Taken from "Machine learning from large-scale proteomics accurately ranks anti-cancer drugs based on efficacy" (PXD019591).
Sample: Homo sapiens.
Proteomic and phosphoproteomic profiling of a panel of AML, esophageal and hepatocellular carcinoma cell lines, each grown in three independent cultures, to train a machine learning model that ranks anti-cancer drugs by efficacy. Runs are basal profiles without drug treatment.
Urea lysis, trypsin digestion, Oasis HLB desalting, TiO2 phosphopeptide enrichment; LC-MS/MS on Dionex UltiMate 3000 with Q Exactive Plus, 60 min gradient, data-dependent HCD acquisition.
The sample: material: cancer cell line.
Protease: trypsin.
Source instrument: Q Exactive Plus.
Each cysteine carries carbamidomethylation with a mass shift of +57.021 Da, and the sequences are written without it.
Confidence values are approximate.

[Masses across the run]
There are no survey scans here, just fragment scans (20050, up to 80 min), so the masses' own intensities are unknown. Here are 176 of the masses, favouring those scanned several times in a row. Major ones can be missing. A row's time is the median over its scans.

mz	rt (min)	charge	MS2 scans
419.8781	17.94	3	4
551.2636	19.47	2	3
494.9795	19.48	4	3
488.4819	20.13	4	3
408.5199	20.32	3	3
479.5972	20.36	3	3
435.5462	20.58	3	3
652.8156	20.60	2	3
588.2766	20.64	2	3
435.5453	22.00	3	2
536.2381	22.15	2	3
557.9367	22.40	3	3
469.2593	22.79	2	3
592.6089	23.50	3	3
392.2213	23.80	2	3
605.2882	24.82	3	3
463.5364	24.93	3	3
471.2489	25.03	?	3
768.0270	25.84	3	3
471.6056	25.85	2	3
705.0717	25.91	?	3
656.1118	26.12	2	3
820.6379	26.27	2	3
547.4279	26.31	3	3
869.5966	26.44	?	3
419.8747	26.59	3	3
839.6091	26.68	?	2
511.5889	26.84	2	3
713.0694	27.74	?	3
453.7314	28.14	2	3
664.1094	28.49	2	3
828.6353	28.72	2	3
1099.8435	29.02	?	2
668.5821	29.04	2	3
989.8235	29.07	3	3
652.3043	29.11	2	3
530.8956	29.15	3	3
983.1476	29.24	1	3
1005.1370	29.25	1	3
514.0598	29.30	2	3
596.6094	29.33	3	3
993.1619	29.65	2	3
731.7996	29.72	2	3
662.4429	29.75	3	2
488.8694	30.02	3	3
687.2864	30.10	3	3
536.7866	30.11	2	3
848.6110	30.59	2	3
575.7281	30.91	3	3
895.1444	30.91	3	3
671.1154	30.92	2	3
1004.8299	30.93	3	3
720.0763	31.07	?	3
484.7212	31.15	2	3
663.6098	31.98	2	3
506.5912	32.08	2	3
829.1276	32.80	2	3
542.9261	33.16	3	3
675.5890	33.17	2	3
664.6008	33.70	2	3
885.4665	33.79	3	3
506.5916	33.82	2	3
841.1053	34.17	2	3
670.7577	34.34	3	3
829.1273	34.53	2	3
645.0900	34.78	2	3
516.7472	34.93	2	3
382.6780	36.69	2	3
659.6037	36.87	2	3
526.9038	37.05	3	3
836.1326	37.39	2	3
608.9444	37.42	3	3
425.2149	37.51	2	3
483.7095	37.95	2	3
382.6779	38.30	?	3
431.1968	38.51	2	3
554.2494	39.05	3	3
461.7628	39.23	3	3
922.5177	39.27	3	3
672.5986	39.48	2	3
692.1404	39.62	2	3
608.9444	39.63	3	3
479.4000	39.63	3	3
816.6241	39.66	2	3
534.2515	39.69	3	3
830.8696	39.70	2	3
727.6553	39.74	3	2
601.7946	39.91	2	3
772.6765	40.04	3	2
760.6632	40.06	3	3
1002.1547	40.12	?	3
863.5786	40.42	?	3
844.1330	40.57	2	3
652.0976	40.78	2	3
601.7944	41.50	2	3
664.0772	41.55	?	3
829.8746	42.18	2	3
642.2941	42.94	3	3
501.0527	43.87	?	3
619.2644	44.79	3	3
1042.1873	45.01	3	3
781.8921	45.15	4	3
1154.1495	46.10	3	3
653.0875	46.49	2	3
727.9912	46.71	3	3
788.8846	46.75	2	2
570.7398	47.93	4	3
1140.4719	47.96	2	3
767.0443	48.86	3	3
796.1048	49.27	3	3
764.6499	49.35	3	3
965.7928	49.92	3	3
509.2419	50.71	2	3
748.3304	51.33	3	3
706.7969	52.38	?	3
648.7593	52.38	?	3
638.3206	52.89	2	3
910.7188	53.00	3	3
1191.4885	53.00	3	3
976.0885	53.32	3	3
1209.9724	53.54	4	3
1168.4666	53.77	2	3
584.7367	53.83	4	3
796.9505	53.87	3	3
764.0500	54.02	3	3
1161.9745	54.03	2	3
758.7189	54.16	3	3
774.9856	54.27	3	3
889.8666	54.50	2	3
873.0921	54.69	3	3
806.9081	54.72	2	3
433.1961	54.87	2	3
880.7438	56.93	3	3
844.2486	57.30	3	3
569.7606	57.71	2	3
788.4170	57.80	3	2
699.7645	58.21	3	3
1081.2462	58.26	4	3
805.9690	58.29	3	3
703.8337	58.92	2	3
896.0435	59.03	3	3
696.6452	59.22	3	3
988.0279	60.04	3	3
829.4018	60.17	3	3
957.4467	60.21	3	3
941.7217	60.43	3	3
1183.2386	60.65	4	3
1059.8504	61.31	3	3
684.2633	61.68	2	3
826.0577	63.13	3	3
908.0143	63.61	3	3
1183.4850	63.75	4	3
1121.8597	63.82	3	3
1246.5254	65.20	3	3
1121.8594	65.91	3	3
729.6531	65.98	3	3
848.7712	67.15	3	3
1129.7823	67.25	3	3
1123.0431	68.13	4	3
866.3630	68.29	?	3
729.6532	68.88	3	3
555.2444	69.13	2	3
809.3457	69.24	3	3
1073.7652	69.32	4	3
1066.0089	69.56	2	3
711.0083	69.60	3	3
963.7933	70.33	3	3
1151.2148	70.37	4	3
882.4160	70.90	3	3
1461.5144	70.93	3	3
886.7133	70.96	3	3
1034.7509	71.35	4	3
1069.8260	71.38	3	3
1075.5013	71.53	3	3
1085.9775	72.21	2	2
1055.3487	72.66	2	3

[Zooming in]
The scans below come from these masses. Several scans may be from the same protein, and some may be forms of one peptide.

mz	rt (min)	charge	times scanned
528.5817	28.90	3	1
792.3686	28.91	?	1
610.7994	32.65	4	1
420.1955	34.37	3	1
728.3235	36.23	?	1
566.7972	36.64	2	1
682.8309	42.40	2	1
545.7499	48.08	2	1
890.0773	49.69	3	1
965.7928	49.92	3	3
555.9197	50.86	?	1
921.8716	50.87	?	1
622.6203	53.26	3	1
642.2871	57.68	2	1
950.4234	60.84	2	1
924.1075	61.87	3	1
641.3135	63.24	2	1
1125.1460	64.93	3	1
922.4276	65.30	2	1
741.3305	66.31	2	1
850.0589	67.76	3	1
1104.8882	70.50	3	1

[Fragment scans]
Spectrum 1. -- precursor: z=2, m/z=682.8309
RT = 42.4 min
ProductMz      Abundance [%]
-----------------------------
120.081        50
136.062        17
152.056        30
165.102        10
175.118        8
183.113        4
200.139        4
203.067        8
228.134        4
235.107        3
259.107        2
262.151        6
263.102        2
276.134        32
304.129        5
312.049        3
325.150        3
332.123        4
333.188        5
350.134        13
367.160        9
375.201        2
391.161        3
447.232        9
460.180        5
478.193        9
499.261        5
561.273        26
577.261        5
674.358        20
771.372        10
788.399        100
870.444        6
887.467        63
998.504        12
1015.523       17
Top hit: SDFQVNLNNASR
Estimated confidence: 0.99
Also possible: none in contention
From: Catenin delta-1 (CTNND1, O60716)
Explained peaks: 120.081 -> imm F, 175.118 -> y1+, 200.139 -> internal QV-CO, 203.067 -> b2+, 228.134 -> internal QV, 235.107 -> internal DF-CO, 262.151 -> y2+, 263.102 -> internal DF, 276.134 -> internal FQ, 332.123 -> b3-H2O+, 333.188 -> y3+, 350.134 -> b3+, 375.201 -> internal FQV, 391.161 -> internal DFQ, 447.232 -> y4+, 460.180 -> b4-H2O+, 478.193 -> b4+, 499.261 -> y9-H2O++, 561.273 -> y5+, 577.261 -> b5+, 674.358 -> y6+, 771.372 -> y7-NH3+, 788.399 -> y7+, 870.444 -> y8-NH3+, 887.467 -> y8+, 998.504 -> y9-NH3+, 1015.523 -> y9+

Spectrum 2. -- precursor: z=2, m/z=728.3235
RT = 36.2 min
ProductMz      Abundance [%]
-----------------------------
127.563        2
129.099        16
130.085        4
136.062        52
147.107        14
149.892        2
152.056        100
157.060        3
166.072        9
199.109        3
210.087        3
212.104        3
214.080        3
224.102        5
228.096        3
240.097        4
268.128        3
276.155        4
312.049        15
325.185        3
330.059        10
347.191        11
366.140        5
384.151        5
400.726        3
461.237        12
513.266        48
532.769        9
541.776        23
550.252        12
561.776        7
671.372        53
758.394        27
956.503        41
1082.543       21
Top hit: SSTGS[Phospho]PTSPLNAEK
Estimated confidence: 0.99
Also possible: none in contention
From: Myosin light chain kinase, smooth muscle (MYLK, Q15746)
Explained peaks: 130.085 -> y1-NH3+, 157.060 -> b2-H2O+, 199.109 -> internal PT, 276.155 -> y2+, 325.185 -> internal PLN, 347.191 -> y3+, 461.237 -> y4+, 513.266 -> y10-H3PO4++, 541.776 -> y11-H3PO4++, 671.372 -> y6+, 956.503 -> y9+, 1082.543 -> y11-H3PO4+

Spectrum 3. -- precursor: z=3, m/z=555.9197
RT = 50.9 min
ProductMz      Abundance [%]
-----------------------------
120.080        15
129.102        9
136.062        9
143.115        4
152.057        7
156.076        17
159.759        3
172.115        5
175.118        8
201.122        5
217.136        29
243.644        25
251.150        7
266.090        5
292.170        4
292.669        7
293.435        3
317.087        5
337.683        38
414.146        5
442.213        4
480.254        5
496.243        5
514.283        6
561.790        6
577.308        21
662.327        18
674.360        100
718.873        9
Top hit: MLSNES[Phospho]LHPPAFSR
Estimated confidence: 0.70
Also possible: MLS[Phospho]NESLHPPAFSR (0.30)
The peaks do not settle the modification site.
From: Rho GTPase-activating protein 28 (ARHGAP28, Q9P2N2)
Explained peaks, taking the likeliest candidate: 120.080 -> imm F, 175.118 -> y1+, 201.122 -> internal LS, 217.136 -> a2+, 251.150 -> internal LH, 337.683 -> y6++, 480.254 -> y4+, 561.790 -> y10-H3PO4++, 577.308 -> y5+, 662.327 -> y12-H3PO4++, 674.360 -> y6+

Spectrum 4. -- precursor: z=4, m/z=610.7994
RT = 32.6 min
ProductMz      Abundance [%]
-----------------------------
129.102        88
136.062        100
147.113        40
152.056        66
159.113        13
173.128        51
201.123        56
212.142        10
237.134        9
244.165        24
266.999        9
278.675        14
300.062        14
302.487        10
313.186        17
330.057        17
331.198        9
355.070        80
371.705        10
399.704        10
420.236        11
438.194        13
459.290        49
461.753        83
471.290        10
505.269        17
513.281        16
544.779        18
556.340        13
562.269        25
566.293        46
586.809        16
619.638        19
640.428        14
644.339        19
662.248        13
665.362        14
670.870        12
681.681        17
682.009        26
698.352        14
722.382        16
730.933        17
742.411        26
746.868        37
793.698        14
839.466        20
Top hit: SLVHEVGKPPQDVTDDS[Phospho]PPSKK
Estimated confidence: 0.95
Also possible: none in contention
From: Msx2-interacting protein (SPEN, Q96T58)
Explained peaks: 129.102 -> y1-H2O+, 147.113 -> y1+, 173.128 -> a2+, 201.123 -> b2+, 278.675 -> y5++, 313.186 -> y6-H3PO4++, 459.290 -> y4+, 556.340 -> y5+, 566.293 -> b5+, 644.339 -> b12++, 665.362 -> b6+, 722.382 -> b7+, 746.868 -> y14-H3PO4++

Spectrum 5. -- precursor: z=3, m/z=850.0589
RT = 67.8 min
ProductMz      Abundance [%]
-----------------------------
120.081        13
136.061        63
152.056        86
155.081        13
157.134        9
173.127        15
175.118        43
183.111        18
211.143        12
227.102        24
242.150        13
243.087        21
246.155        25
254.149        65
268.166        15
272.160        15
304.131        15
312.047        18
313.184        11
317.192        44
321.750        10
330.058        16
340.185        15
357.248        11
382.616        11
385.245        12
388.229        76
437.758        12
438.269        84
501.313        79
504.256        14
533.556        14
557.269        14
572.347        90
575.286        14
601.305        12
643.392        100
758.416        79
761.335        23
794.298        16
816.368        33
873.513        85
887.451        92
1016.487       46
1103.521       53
Top hit: LSAITMALQYGS[Phospho]ESEEDAALAAAR
Estimated confidence: 0.75
Also possible: LSAIT[Phospho]MALQYGSESEEDAALAAAR (0.10); LSAITMALQY[Phospho]GSESEEDAALAAAR (0.05)
The peaks do not settle the modification site.
From: Protein polybromo-1 (PBRM1, Q86U86)
Explained peaks, taking the likeliest candidate: 173.127 -> a2+, 175.118 -> y1+, 183.111 -> b2-H2O+, 242.150 -> internal LQ, 246.155 -> y2+, 254.149 -> b3-H2O+, 272.160 -> b3+, 304.131 -> internal TMA, 313.184 -> internal ALQ, 317.192 -> y3+, 357.248 -> a4+, 385.245 -> b4+, 388.229 -> y4+, 501.313 -> y5+, 572.347 -> y6+, 643.392 -> y7+, 758.416 -> y8+, 761.335 -> y15-H3PO4++, 887.451 -> y9+, 1016.487 -> y10+, 1103.521 -> y11+

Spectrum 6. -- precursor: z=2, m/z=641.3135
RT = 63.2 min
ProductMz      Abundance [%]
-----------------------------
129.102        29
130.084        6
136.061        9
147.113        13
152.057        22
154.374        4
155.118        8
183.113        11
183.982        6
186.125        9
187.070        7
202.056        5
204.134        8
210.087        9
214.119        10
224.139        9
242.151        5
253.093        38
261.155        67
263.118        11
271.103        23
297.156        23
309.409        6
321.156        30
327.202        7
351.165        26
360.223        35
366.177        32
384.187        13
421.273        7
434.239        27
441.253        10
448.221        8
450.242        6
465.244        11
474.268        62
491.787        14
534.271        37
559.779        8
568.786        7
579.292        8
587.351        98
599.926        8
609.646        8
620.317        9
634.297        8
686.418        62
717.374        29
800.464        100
Top hit: no confident match

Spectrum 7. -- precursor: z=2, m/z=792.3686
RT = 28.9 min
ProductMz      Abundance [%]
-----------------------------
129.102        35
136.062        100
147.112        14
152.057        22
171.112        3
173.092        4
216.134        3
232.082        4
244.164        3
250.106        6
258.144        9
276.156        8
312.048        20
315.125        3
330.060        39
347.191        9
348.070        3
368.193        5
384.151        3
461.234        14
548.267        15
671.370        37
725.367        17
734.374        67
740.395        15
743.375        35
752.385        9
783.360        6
Relative to scan 2, this peptide measures about 128.09 Da heavier. Shared peaks include that scan's y2+, y3+ and y6+.
Top hit: KSSTGSPTS[Phospho]PLNAEK
Estimated confidence: 0.95
Also possible: none in contention
From: Myosin light chain kinase, smooth muscle (MYLK, Q15746)
Explained peaks: 129.102 -> y1-H2O+, 147.112 -> y1+, 216.134 -> b2+, 258.144 -> y2-H2O+, 276.156 -> y2+, 347.191 -> y3+, 461.234 -> b5+, 548.267 -> b6+, 671.370 -> y6+, 740.395 -> y7-H3PO4+, 743.375 -> precursor-H3PO4++, 783.360 -> precursor-H2O++

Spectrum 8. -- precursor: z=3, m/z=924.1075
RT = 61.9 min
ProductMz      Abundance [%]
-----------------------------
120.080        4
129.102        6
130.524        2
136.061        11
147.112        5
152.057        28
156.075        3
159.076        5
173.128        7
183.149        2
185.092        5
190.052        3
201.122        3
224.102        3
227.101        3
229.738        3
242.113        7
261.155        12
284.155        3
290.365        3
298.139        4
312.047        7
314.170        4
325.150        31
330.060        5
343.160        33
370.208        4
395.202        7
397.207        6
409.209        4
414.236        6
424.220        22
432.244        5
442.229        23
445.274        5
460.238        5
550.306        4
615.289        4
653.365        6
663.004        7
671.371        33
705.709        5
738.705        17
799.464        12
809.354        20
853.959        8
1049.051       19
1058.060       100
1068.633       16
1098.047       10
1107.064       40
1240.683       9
Top hit: TGTTVPES[Phospho]IHS[Phospho]FIGDGLVKPEALNK
Estimated confidence: 0.90
Also possible: none in contention
From: Serine/threonine-protein kinase mTOR (MTOR, P42345)
Explained peaks: 120.080 -> imm F, 129.102 -> y1-H2O+, 147.112 -> y1+, 159.076 -> b2+, 242.113 -> b3-H2O+, 261.155 -> y2+, 298.139 -> internal PEA, 314.170 -> internal EAL, 343.160 -> b4-H2O+, 432.244 -> a5+, 442.229 -> b5-H2O+, 445.274 -> y4+, 460.238 -> b5+, 653.365 -> y6-H2O+, 671.371 -> y6+, 799.464 -> y7+, 853.959 -> y16-H3PO4++, 1068.633 -> y10+, 1240.683 -> y12+

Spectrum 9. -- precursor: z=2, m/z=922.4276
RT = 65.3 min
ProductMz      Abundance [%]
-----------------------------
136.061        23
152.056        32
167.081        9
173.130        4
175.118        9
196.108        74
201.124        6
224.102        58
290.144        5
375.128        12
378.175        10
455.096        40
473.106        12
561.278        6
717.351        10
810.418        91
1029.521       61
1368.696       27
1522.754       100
Top hit: GS[Phospho]PPGPELPIETALDDR
Estimated confidence: 0.90
Also possible: none in contention
From: Partitioning defective 3 homolog (PARD3, Q8TEW0)
Explained peaks: 175.118 -> y1+, 224.102 -> b3-H3PO4+, 290.144 -> y2+, 378.175 -> b5-H3PO4+, 717.351 -> b8-H3PO4+, 810.418 -> y15++, 1029.521 -> y9+, 1368.696 -> y12+, 1522.754 -> y14+

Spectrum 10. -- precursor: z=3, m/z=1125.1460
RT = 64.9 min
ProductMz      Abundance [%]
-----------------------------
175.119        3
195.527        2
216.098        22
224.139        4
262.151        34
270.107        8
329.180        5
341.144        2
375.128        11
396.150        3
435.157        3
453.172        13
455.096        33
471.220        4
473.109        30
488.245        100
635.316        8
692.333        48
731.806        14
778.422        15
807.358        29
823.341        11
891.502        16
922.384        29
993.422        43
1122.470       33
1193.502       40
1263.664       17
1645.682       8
Top hit: SQLQALHIGLDSS[Phospho]SIGS[Phospho]GPGDAEADDGFPESR
Estimated confidence: 0.40
Also possible: SQLQALHIGLDSSS[Phospho]IGS[Phospho]GPGDAEADDGFPESR (0.35); SQLQALHIGLDS[Phospho]SSIGS[Phospho]GPGDAEADDGFPESR (0.10); SQLQALHIGLDSS[Phospho]S[Phospho]IGSGPGDAEADDGFPESR (0.10)
The peaks do not settle the modification site.
From: Rho-associated protein kinase 2 (ROCK2, O75116)
Explained peaks, taking the likeliest candidate: 175.119 -> y1+, 216.098 -> b2+, 262.151 -> y2+, 270.107 -> internal PGD, 329.180 -> b3+, 341.144 -> internal PGDA, 471.220 -> y4-NH3+, 488.245 -> y4+, 635.316 -> y5+, 692.333 -> y6+, 731.806 -> y14++, 778.422 -> b7+, 807.358 -> y7+, 823.341 -> y17-H3PO4++, 891.502 -> b8+, 922.384 -> y8+, 993.422 -> y9+, 1122.470 -> y10+, 1193.502 -> y11+, 1263.664 -> b12+, 1645.682 -> y17-H3PO4+

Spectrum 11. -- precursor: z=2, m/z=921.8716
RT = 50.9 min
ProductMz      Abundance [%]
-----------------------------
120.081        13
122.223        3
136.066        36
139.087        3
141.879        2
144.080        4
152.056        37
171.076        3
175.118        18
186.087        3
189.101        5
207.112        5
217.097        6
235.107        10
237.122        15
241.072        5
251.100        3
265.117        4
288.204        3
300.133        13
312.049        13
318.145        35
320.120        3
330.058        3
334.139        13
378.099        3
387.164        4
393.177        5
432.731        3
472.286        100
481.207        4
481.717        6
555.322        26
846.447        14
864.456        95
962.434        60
Top hit: FSTYS[Phospho]QSPPDT[Phospho]PSLR
Estimated confidence: 0.45
Also possible: FST[Phospho]YSQSPPDT[Phospho]PSLR (0.20); FSTYSQS[Phospho]PPDT[Phospho]PSLR (0.20)
The peaks do not settle the modification site.
From: Rho family-interacting cell polarization regulator 1 (RIPOR1, Q6ZS17)
Explained peaks, taking the likeliest candidate: 120.081 -> imm F, 175.118 -> y1+, 207.112 -> a2+, 217.097 -> b2-H2O+, 235.107 -> b2+, 237.122 -> internal TY-CO, 265.117 -> internal TY, 288.204 -> y2+, 318.145 -> b3-H2O+, 432.731 -> y8-H3PO4++, 472.286 -> y4+, 481.207 -> b4-H2O+, 481.717 -> y8++, 555.322 -> y5-H3PO4+, 864.456 -> y8-H3PO4+, 962.434 -> y8+

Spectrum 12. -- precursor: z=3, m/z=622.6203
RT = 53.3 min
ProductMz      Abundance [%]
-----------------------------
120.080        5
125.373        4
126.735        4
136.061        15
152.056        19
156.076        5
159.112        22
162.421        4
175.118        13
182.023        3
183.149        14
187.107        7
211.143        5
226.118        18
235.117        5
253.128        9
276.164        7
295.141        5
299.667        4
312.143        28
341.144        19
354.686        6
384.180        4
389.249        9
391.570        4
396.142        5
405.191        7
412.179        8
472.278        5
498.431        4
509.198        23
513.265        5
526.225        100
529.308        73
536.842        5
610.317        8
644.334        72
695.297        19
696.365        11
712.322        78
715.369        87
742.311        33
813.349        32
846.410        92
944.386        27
Top hit: VSPQDANPLMAN[Deamidated]GT[Phospho]LTR
Estimated confidence: 0.65
Also possible: none in contention
From: Catenin delta-1 (CTNND1, O60716), if the peptide is right
Explained peaks: 159.112 -> a2+, 175.118 -> y1+, 183.149 -> internal PL-CO, 187.107 -> b2+, 211.143 -> internal PL, 226.118 -> internal PQ, 276.164 -> y2+, 341.144 -> internal PQD, 389.249 -> y3+, 412.179 -> internal PQDA, 526.225 -> internal PQDAN, 529.308 -> y5-H3PO4+, 644.334 -> y6-H3PO4+, 695.297 -> b7-NH3+, 712.322 -> b7+, 715.369 -> y7-H3PO4+, 742.311 -> y6+, 813.349 -> y7+, 846.410 -> y8-H3PO4+, 944.386 -> y8+

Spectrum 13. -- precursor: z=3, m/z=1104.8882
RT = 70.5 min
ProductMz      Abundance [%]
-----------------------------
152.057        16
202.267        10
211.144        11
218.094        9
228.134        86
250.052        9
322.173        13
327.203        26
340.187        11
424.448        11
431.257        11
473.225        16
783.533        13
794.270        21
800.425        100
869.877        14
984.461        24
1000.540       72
Top hit: VQVLDTNDLRPLFS[Phospho]PTSYSVSLPENTAIR
Estimated confidence: 0.30
Also possible: VQVLDTNDLRPLFSPTS[Phospho]YSVSLPENTAIR (0.10); VQVLDTNDLRPLFSPTSYS[Phospho]VSLPENTAIR (0.05); VQVLDTNDLRPLFSPTSY[Phospho]SVSLPENTAIR (0.05)
The peaks do not settle the modification site.
From: Protocadherin Fat 1 (FAT1, Q14517), if the peptide is right
Explained peaks, taking the likeliest candidate: 211.144 -> internal PL, 228.134 -> b2+, 327.203 -> b3+, 340.187 -> internal LPE, 800.425 -> y7+, 1000.540 -> y9+

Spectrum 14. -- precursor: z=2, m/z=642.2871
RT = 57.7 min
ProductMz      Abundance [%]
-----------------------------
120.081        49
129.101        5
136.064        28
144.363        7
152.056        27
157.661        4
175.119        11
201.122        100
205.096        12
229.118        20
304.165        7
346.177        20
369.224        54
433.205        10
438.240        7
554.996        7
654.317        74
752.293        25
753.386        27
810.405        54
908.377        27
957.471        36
Top hit: DIFGVSES[Phospho]PPR
Estimated confidence: 0.95
Also possible: DIFGVS[Phospho]ESPPR (0.05)
The peaks do not settle the modification site.
From: Rho GTPase-activating protein 28 (ARHGAP28, Q9P2N2)
Explained peaks, taking the likeliest candidate: 120.081 -> imm F, 175.119 -> y1+, 201.122 -> a2+, 205.096 -> internal FG, 229.118 -> b2+, 304.165 -> internal FGV, 369.224 -> y3+, 433.205 -> b4+, 438.240 -> y4-H3PO4+, 654.317 -> y6-H3PO4+, 752.293 -> y6+, 753.386 -> y7-H3PO4+, 810.405 -> y8-H3PO4+, 908.377 -> y8+, 957.471 -> y9-H3PO4+

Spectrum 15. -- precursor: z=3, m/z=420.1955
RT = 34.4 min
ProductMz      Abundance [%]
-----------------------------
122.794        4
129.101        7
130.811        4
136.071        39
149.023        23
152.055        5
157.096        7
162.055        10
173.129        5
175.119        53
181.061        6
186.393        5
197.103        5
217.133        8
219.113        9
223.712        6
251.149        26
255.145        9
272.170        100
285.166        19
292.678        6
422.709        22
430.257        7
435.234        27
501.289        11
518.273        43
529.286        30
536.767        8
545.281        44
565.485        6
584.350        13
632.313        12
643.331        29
Top hit: AGRPFNT[Phospho]YPR
Estimated confidence: 0.99
Also possible: none in contention
From: Serine/threonine-protein kinase PAK 4 (PAK4, O96013)
Explained peaks: 175.119 -> y1+, 255.145 -> y2-NH3+, 272.170 -> y2+, 285.166 -> b3+, 435.234 -> y3+, 501.289 -> a5+, 518.273 -> y4-H3PO4+, 529.286 -> b5+, 545.281 -> y9-H3PO4++, 632.313 -> y5-H3PO4+, 643.331 -> b6+

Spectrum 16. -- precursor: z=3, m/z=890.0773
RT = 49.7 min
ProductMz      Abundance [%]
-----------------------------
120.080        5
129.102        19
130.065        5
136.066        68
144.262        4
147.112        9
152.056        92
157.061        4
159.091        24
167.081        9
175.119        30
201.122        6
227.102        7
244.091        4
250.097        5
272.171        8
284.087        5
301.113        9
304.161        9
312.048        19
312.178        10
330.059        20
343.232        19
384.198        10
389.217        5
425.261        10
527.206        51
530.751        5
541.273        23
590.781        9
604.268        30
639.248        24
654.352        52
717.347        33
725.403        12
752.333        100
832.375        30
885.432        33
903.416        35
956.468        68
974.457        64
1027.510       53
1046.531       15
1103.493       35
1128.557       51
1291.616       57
Top hit: RVS[Phospho]TDLPEGQDVYTAACNSVIHR
Estimated confidence: 0.65
Also possible: RVST[Phospho]DLPEGQDVYTAACNSVIHR (0.35)
The peaks do not settle the modification site.
From: Probable E3 ubiquitin-protein ligase HERC1 (HERC1, Q15751)
Explained peaks, taking the likeliest candidate: 120.080 -> b2-NH3++, 175.119 -> y1+, 227.102 -> internal PE, 244.091 -> internal QD, 301.113 -> internal GQD, 312.178 -> y2+, 425.261 -> y3+, 527.206 -> internal PEGQD, 541.273 -> b5-H3PO4+, 590.781 -> b11-H3PO4++, 639.248 -> b5+, 654.352 -> b6-H3PO4+, 725.403 -> y6+, 752.333 -> b6+, 885.432 -> y7+, 956.468 -> y8+, 1027.510 -> y9+, 1128.557 -> y10+, 1291.616 -> y11+

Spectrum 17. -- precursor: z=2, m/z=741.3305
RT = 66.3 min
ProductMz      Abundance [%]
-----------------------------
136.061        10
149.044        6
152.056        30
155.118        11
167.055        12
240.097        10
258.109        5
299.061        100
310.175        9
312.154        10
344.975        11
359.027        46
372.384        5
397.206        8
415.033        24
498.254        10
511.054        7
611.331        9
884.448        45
Top hit: S[Phospho]TSLESWLTSYK
Estimated confidence: 0.45
Also possible: STS[Phospho]LESWLTSYK (0.35); ST[Phospho]SLESWLTSYK (0.15)
The peaks do not settle the modification site.
From: A-kinase anchor protein 6 (AKAP6, Q13023)
Explained peaks, taking the likeliest candidate: 258.109 -> b3-H3PO4+, 310.175 -> y2+, 397.206 -> y3+, 498.254 -> y4+, 611.331 -> y5+, 884.448 -> y7+

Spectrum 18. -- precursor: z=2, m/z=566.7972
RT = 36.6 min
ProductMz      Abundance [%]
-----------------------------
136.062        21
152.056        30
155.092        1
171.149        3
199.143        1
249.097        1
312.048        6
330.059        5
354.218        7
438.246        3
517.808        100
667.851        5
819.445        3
Top hit: not identified

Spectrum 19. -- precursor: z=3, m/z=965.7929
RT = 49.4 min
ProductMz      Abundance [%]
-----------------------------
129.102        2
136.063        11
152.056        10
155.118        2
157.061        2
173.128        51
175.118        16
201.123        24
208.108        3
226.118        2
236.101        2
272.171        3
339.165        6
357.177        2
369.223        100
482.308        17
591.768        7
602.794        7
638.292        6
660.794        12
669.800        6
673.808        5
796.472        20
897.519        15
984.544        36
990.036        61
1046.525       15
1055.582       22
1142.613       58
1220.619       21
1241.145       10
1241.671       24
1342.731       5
Top hit: TVSS[Phospho]PPTS[Phospho]PRPGSAATVSASTSNIIPPR
Estimated confidence: 0.65
Also possible: TVS[Phospho]SPPTS[Phospho]PRPGSAATVSASTSNIIPPR (0.25)
The peaks do not settle the modification site.
From: Signal recognition particle subunit SRP72 (SRP72, O76094)
Explained peaks, taking the likeliest candidate: 173.128 -> a2+, 175.118 -> y1+, 201.123 -> b2+, 272.171 -> y2+, 357.177 -> b4-H3PO4+, 369.223 -> y3+, 482.308 -> y4+, 796.472 -> y7+, 897.519 -> y8+, 984.544 -> y9+, 990.036 -> y20++, 1055.582 -> y10+, 1142.613 -> y11+, 1241.671 -> y12+, 1342.731 -> y13+

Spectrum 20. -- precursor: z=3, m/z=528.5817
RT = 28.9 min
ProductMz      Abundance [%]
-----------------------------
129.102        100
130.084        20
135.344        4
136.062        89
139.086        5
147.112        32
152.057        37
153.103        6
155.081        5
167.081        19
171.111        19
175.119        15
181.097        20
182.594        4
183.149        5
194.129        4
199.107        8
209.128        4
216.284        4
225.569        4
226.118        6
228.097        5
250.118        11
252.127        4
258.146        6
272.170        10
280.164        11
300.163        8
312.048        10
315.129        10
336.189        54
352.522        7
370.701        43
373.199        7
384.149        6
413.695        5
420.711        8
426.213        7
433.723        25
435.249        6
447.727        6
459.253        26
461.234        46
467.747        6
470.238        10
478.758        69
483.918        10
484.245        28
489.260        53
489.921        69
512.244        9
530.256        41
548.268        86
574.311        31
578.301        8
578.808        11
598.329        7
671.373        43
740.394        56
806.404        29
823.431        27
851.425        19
The same neutral mass as scan 7, at another charge and at about the same time. Shared peaks include that scan's b5+, b6+, y1+ and y6+.
Top hit: KSSTGSPTS[Phospho]PLNAEK
Estimated confidence: 0.85
Also possible: none in contention
From: Myosin light chain kinase, smooth muscle (MYLK, Q15746)
Explained peaks: 129.102 -> y1-H2O+, 130.084 -> y1-NH3+, 147.112 -> y1+, 199.107 -> b2-NH3+, 258.146 -> y2-H2O+, 315.129 -> internal NAE, 336.189 -> y6++, 370.701 -> y7-H3PO4++, 461.234 -> b5+, 530.256 -> b6-H2O+, 548.268 -> b6+, 574.311 -> y5+, 671.373 -> y6+, 740.394 -> y7-H3PO4+

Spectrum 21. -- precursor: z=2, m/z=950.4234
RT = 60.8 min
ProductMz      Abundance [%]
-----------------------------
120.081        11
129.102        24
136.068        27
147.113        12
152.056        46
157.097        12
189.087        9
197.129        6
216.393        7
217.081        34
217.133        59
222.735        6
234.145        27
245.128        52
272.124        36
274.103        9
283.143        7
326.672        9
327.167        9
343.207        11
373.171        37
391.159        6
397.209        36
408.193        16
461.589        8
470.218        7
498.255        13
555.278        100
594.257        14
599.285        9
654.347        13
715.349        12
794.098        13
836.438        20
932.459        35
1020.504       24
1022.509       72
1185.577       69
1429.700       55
Top hit: VGDTPFYADS[Phospho]LVGTYSK
Estimated confidence: 0.99
Also possible: none in contention
From: Rho-associated protein kinase 2 (ROCK2, O75116) (or a close relative)
Explained peaks: 120.081 -> imm F, 129.102 -> a2+, 147.113 -> y1+, 157.097 -> b2+, 189.087 -> internal DT-CO, 217.081 -> internal DT, 217.133 -> internal PF-CO, 234.145 -> y2+, 245.128 -> internal PF, 272.124 -> b3+, 274.103 -> internal GDT, 373.171 -> b4+, 397.209 -> y3+, 408.193 -> internal PFY, 498.255 -> y4+, 555.278 -> y5+, 594.257 -> internal PFYAD, 599.285 -> b6-H2O+, 654.347 -> y6+, 715.349 -> y13-H3PO4++, 1022.509 -> y10-H3PO4+, 1185.577 -> y11-H3PO4+, 1429.700 -> y13-H3PO4+

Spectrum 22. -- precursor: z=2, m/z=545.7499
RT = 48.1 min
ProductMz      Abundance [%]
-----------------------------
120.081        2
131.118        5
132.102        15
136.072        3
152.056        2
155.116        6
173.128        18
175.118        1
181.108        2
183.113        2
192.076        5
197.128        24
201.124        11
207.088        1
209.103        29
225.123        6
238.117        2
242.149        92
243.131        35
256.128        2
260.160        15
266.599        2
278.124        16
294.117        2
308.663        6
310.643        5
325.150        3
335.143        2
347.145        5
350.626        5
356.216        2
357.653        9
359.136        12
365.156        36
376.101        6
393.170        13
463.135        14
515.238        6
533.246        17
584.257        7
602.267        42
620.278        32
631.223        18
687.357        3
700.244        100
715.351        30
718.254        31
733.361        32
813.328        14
Top hit: AHS[Phospho]SPASLQL
Estimated confidence: 0.90
Also possible: AHSS[Phospho]PASLQL (0.05)
The peaks do not settle the modification site.
From: Transcriptional coactivator YAP1 (YAP1, P46937)
Explained peaks, taking the likeliest candidate: 132.102 -> y1+, 173.128 -> internal SL-CO, 181.108 -> a2+, 183.113 -> internal SL-H2O, 201.124 -> internal SL, 209.103 -> b2+, 238.117 -> internal SPA-H2O, 242.149 -> y2-H2O+, 243.131 -> y2-NH3+, 256.128 -> internal SPA, 260.160 -> y2+, 278.124 -> b3-H3PO4+, 310.643 -> b7-H3PO4++, 350.626 -> b7-H2O++, 356.216 -> y3-NH3+, 365.156 -> b4-H3PO4+, 376.101 -> b3+, 463.135 -> b4+, 533.246 -> b6-H3PO4+, 620.278 -> b7-H3PO4+, 631.223 -> b6+, 700.244 -> b7-H2O+, 718.254 -> b7+, 733.361 -> b8-H3PO4+, 813.328 -> b8-H2O+

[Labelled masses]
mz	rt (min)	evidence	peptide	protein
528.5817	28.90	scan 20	KSSTGSPTS[Phospho]PLNAEK	MYLK
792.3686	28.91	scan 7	KSSTGSPTS[Phospho]PLNAEK	MYLK
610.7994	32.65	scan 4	SLVHEVGKPPQDVTDDS[Phospho]PPSKK	SPEN
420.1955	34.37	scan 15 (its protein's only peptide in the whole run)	AGRPFNT[Phospho]YPR	PAK4 (rests on one peptide)
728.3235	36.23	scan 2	SSTGS[Phospho]PTSPLNAEK	MYLK
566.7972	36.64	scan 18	unassigned	-
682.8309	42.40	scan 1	SDFQVNLNNASR	CTNND1
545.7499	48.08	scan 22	AHS[Phospho]SPASLQL (site uncertain)	YAP1
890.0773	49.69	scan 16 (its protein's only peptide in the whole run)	RVS[Phospho]TDLPEGQDVYTAACNSVIHR (site uncertain)	HERC1 (rests on one peptide)
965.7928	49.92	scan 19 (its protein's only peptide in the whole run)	TVSS[Phospho]PPTS[Phospho]PRPGSAATVSASTSNIIPPR (site uncertain)	SRP72 (rests on one peptide)
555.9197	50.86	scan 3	MLSNES[Phospho]LHPPAFSR (site uncertain)	ARHGAP28
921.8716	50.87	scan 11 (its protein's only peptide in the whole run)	FSTYS[Phospho]QSPPDT[Phospho]PSLR (site uncertain)	RIPOR1 (rests on one peptide)
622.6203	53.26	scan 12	VSPQDANPLMAN[Deamidated]GT[Phospho]LTR (uncertain)	CTNND1, if the peptide is right
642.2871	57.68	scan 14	DIFGVSES[Phospho]PPR (site uncertain)	ARHGAP28
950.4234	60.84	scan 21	VGDTPFYADS[Phospho]LVGTYSK	ROCK2 (or a close relative)
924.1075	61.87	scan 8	TGTTVPES[Phospho]IHS[Phospho]FIGDGLVKPEALNK	MTOR
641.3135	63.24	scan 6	unassigned	-
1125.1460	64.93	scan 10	SQLQALHIGLDSS[Phospho]SIGS[Phospho]GPGDAEADDGFPESR (site uncertain)	ROCK2
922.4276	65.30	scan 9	GS[Phospho]PPGPELPIETALDDR	PARD3
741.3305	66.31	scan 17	S[Phospho]TSLESWLTSYK (site uncertain)	AKAP6
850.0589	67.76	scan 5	LSAITMALQYGS[Phospho]ESEEDAALAAAR (site uncertain)	PBRM1
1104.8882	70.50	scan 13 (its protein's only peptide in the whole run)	VQVLDTNDLRPLFS[Phospho]PTSYSVSLPENTAIR (only a guess)	FAT1, if the peptide is right (rests on one peptide)

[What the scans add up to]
- Scans 2, 7 and 20: 2 peptides of Myosin light chain kinase, smooth muscle (MYLK, Q15746). These scans cover residues 1771-1785 of its 1914 residues.
- Scans 3 and 14: 2 peptides of Rho GTPase-activating protein 28 (ARHGAP28, Q9P2N2). These scans cover residues 53-66 and 173-183 of its 729 residues.
- Scans 10 and 21: 2 peptides of Rho-associated protein kinase 2 (ROCK2, O75116). These scans cover residues 289-305 and 1121-1152 of its 1388 residues. 1 of the peptides could also come from a close relative.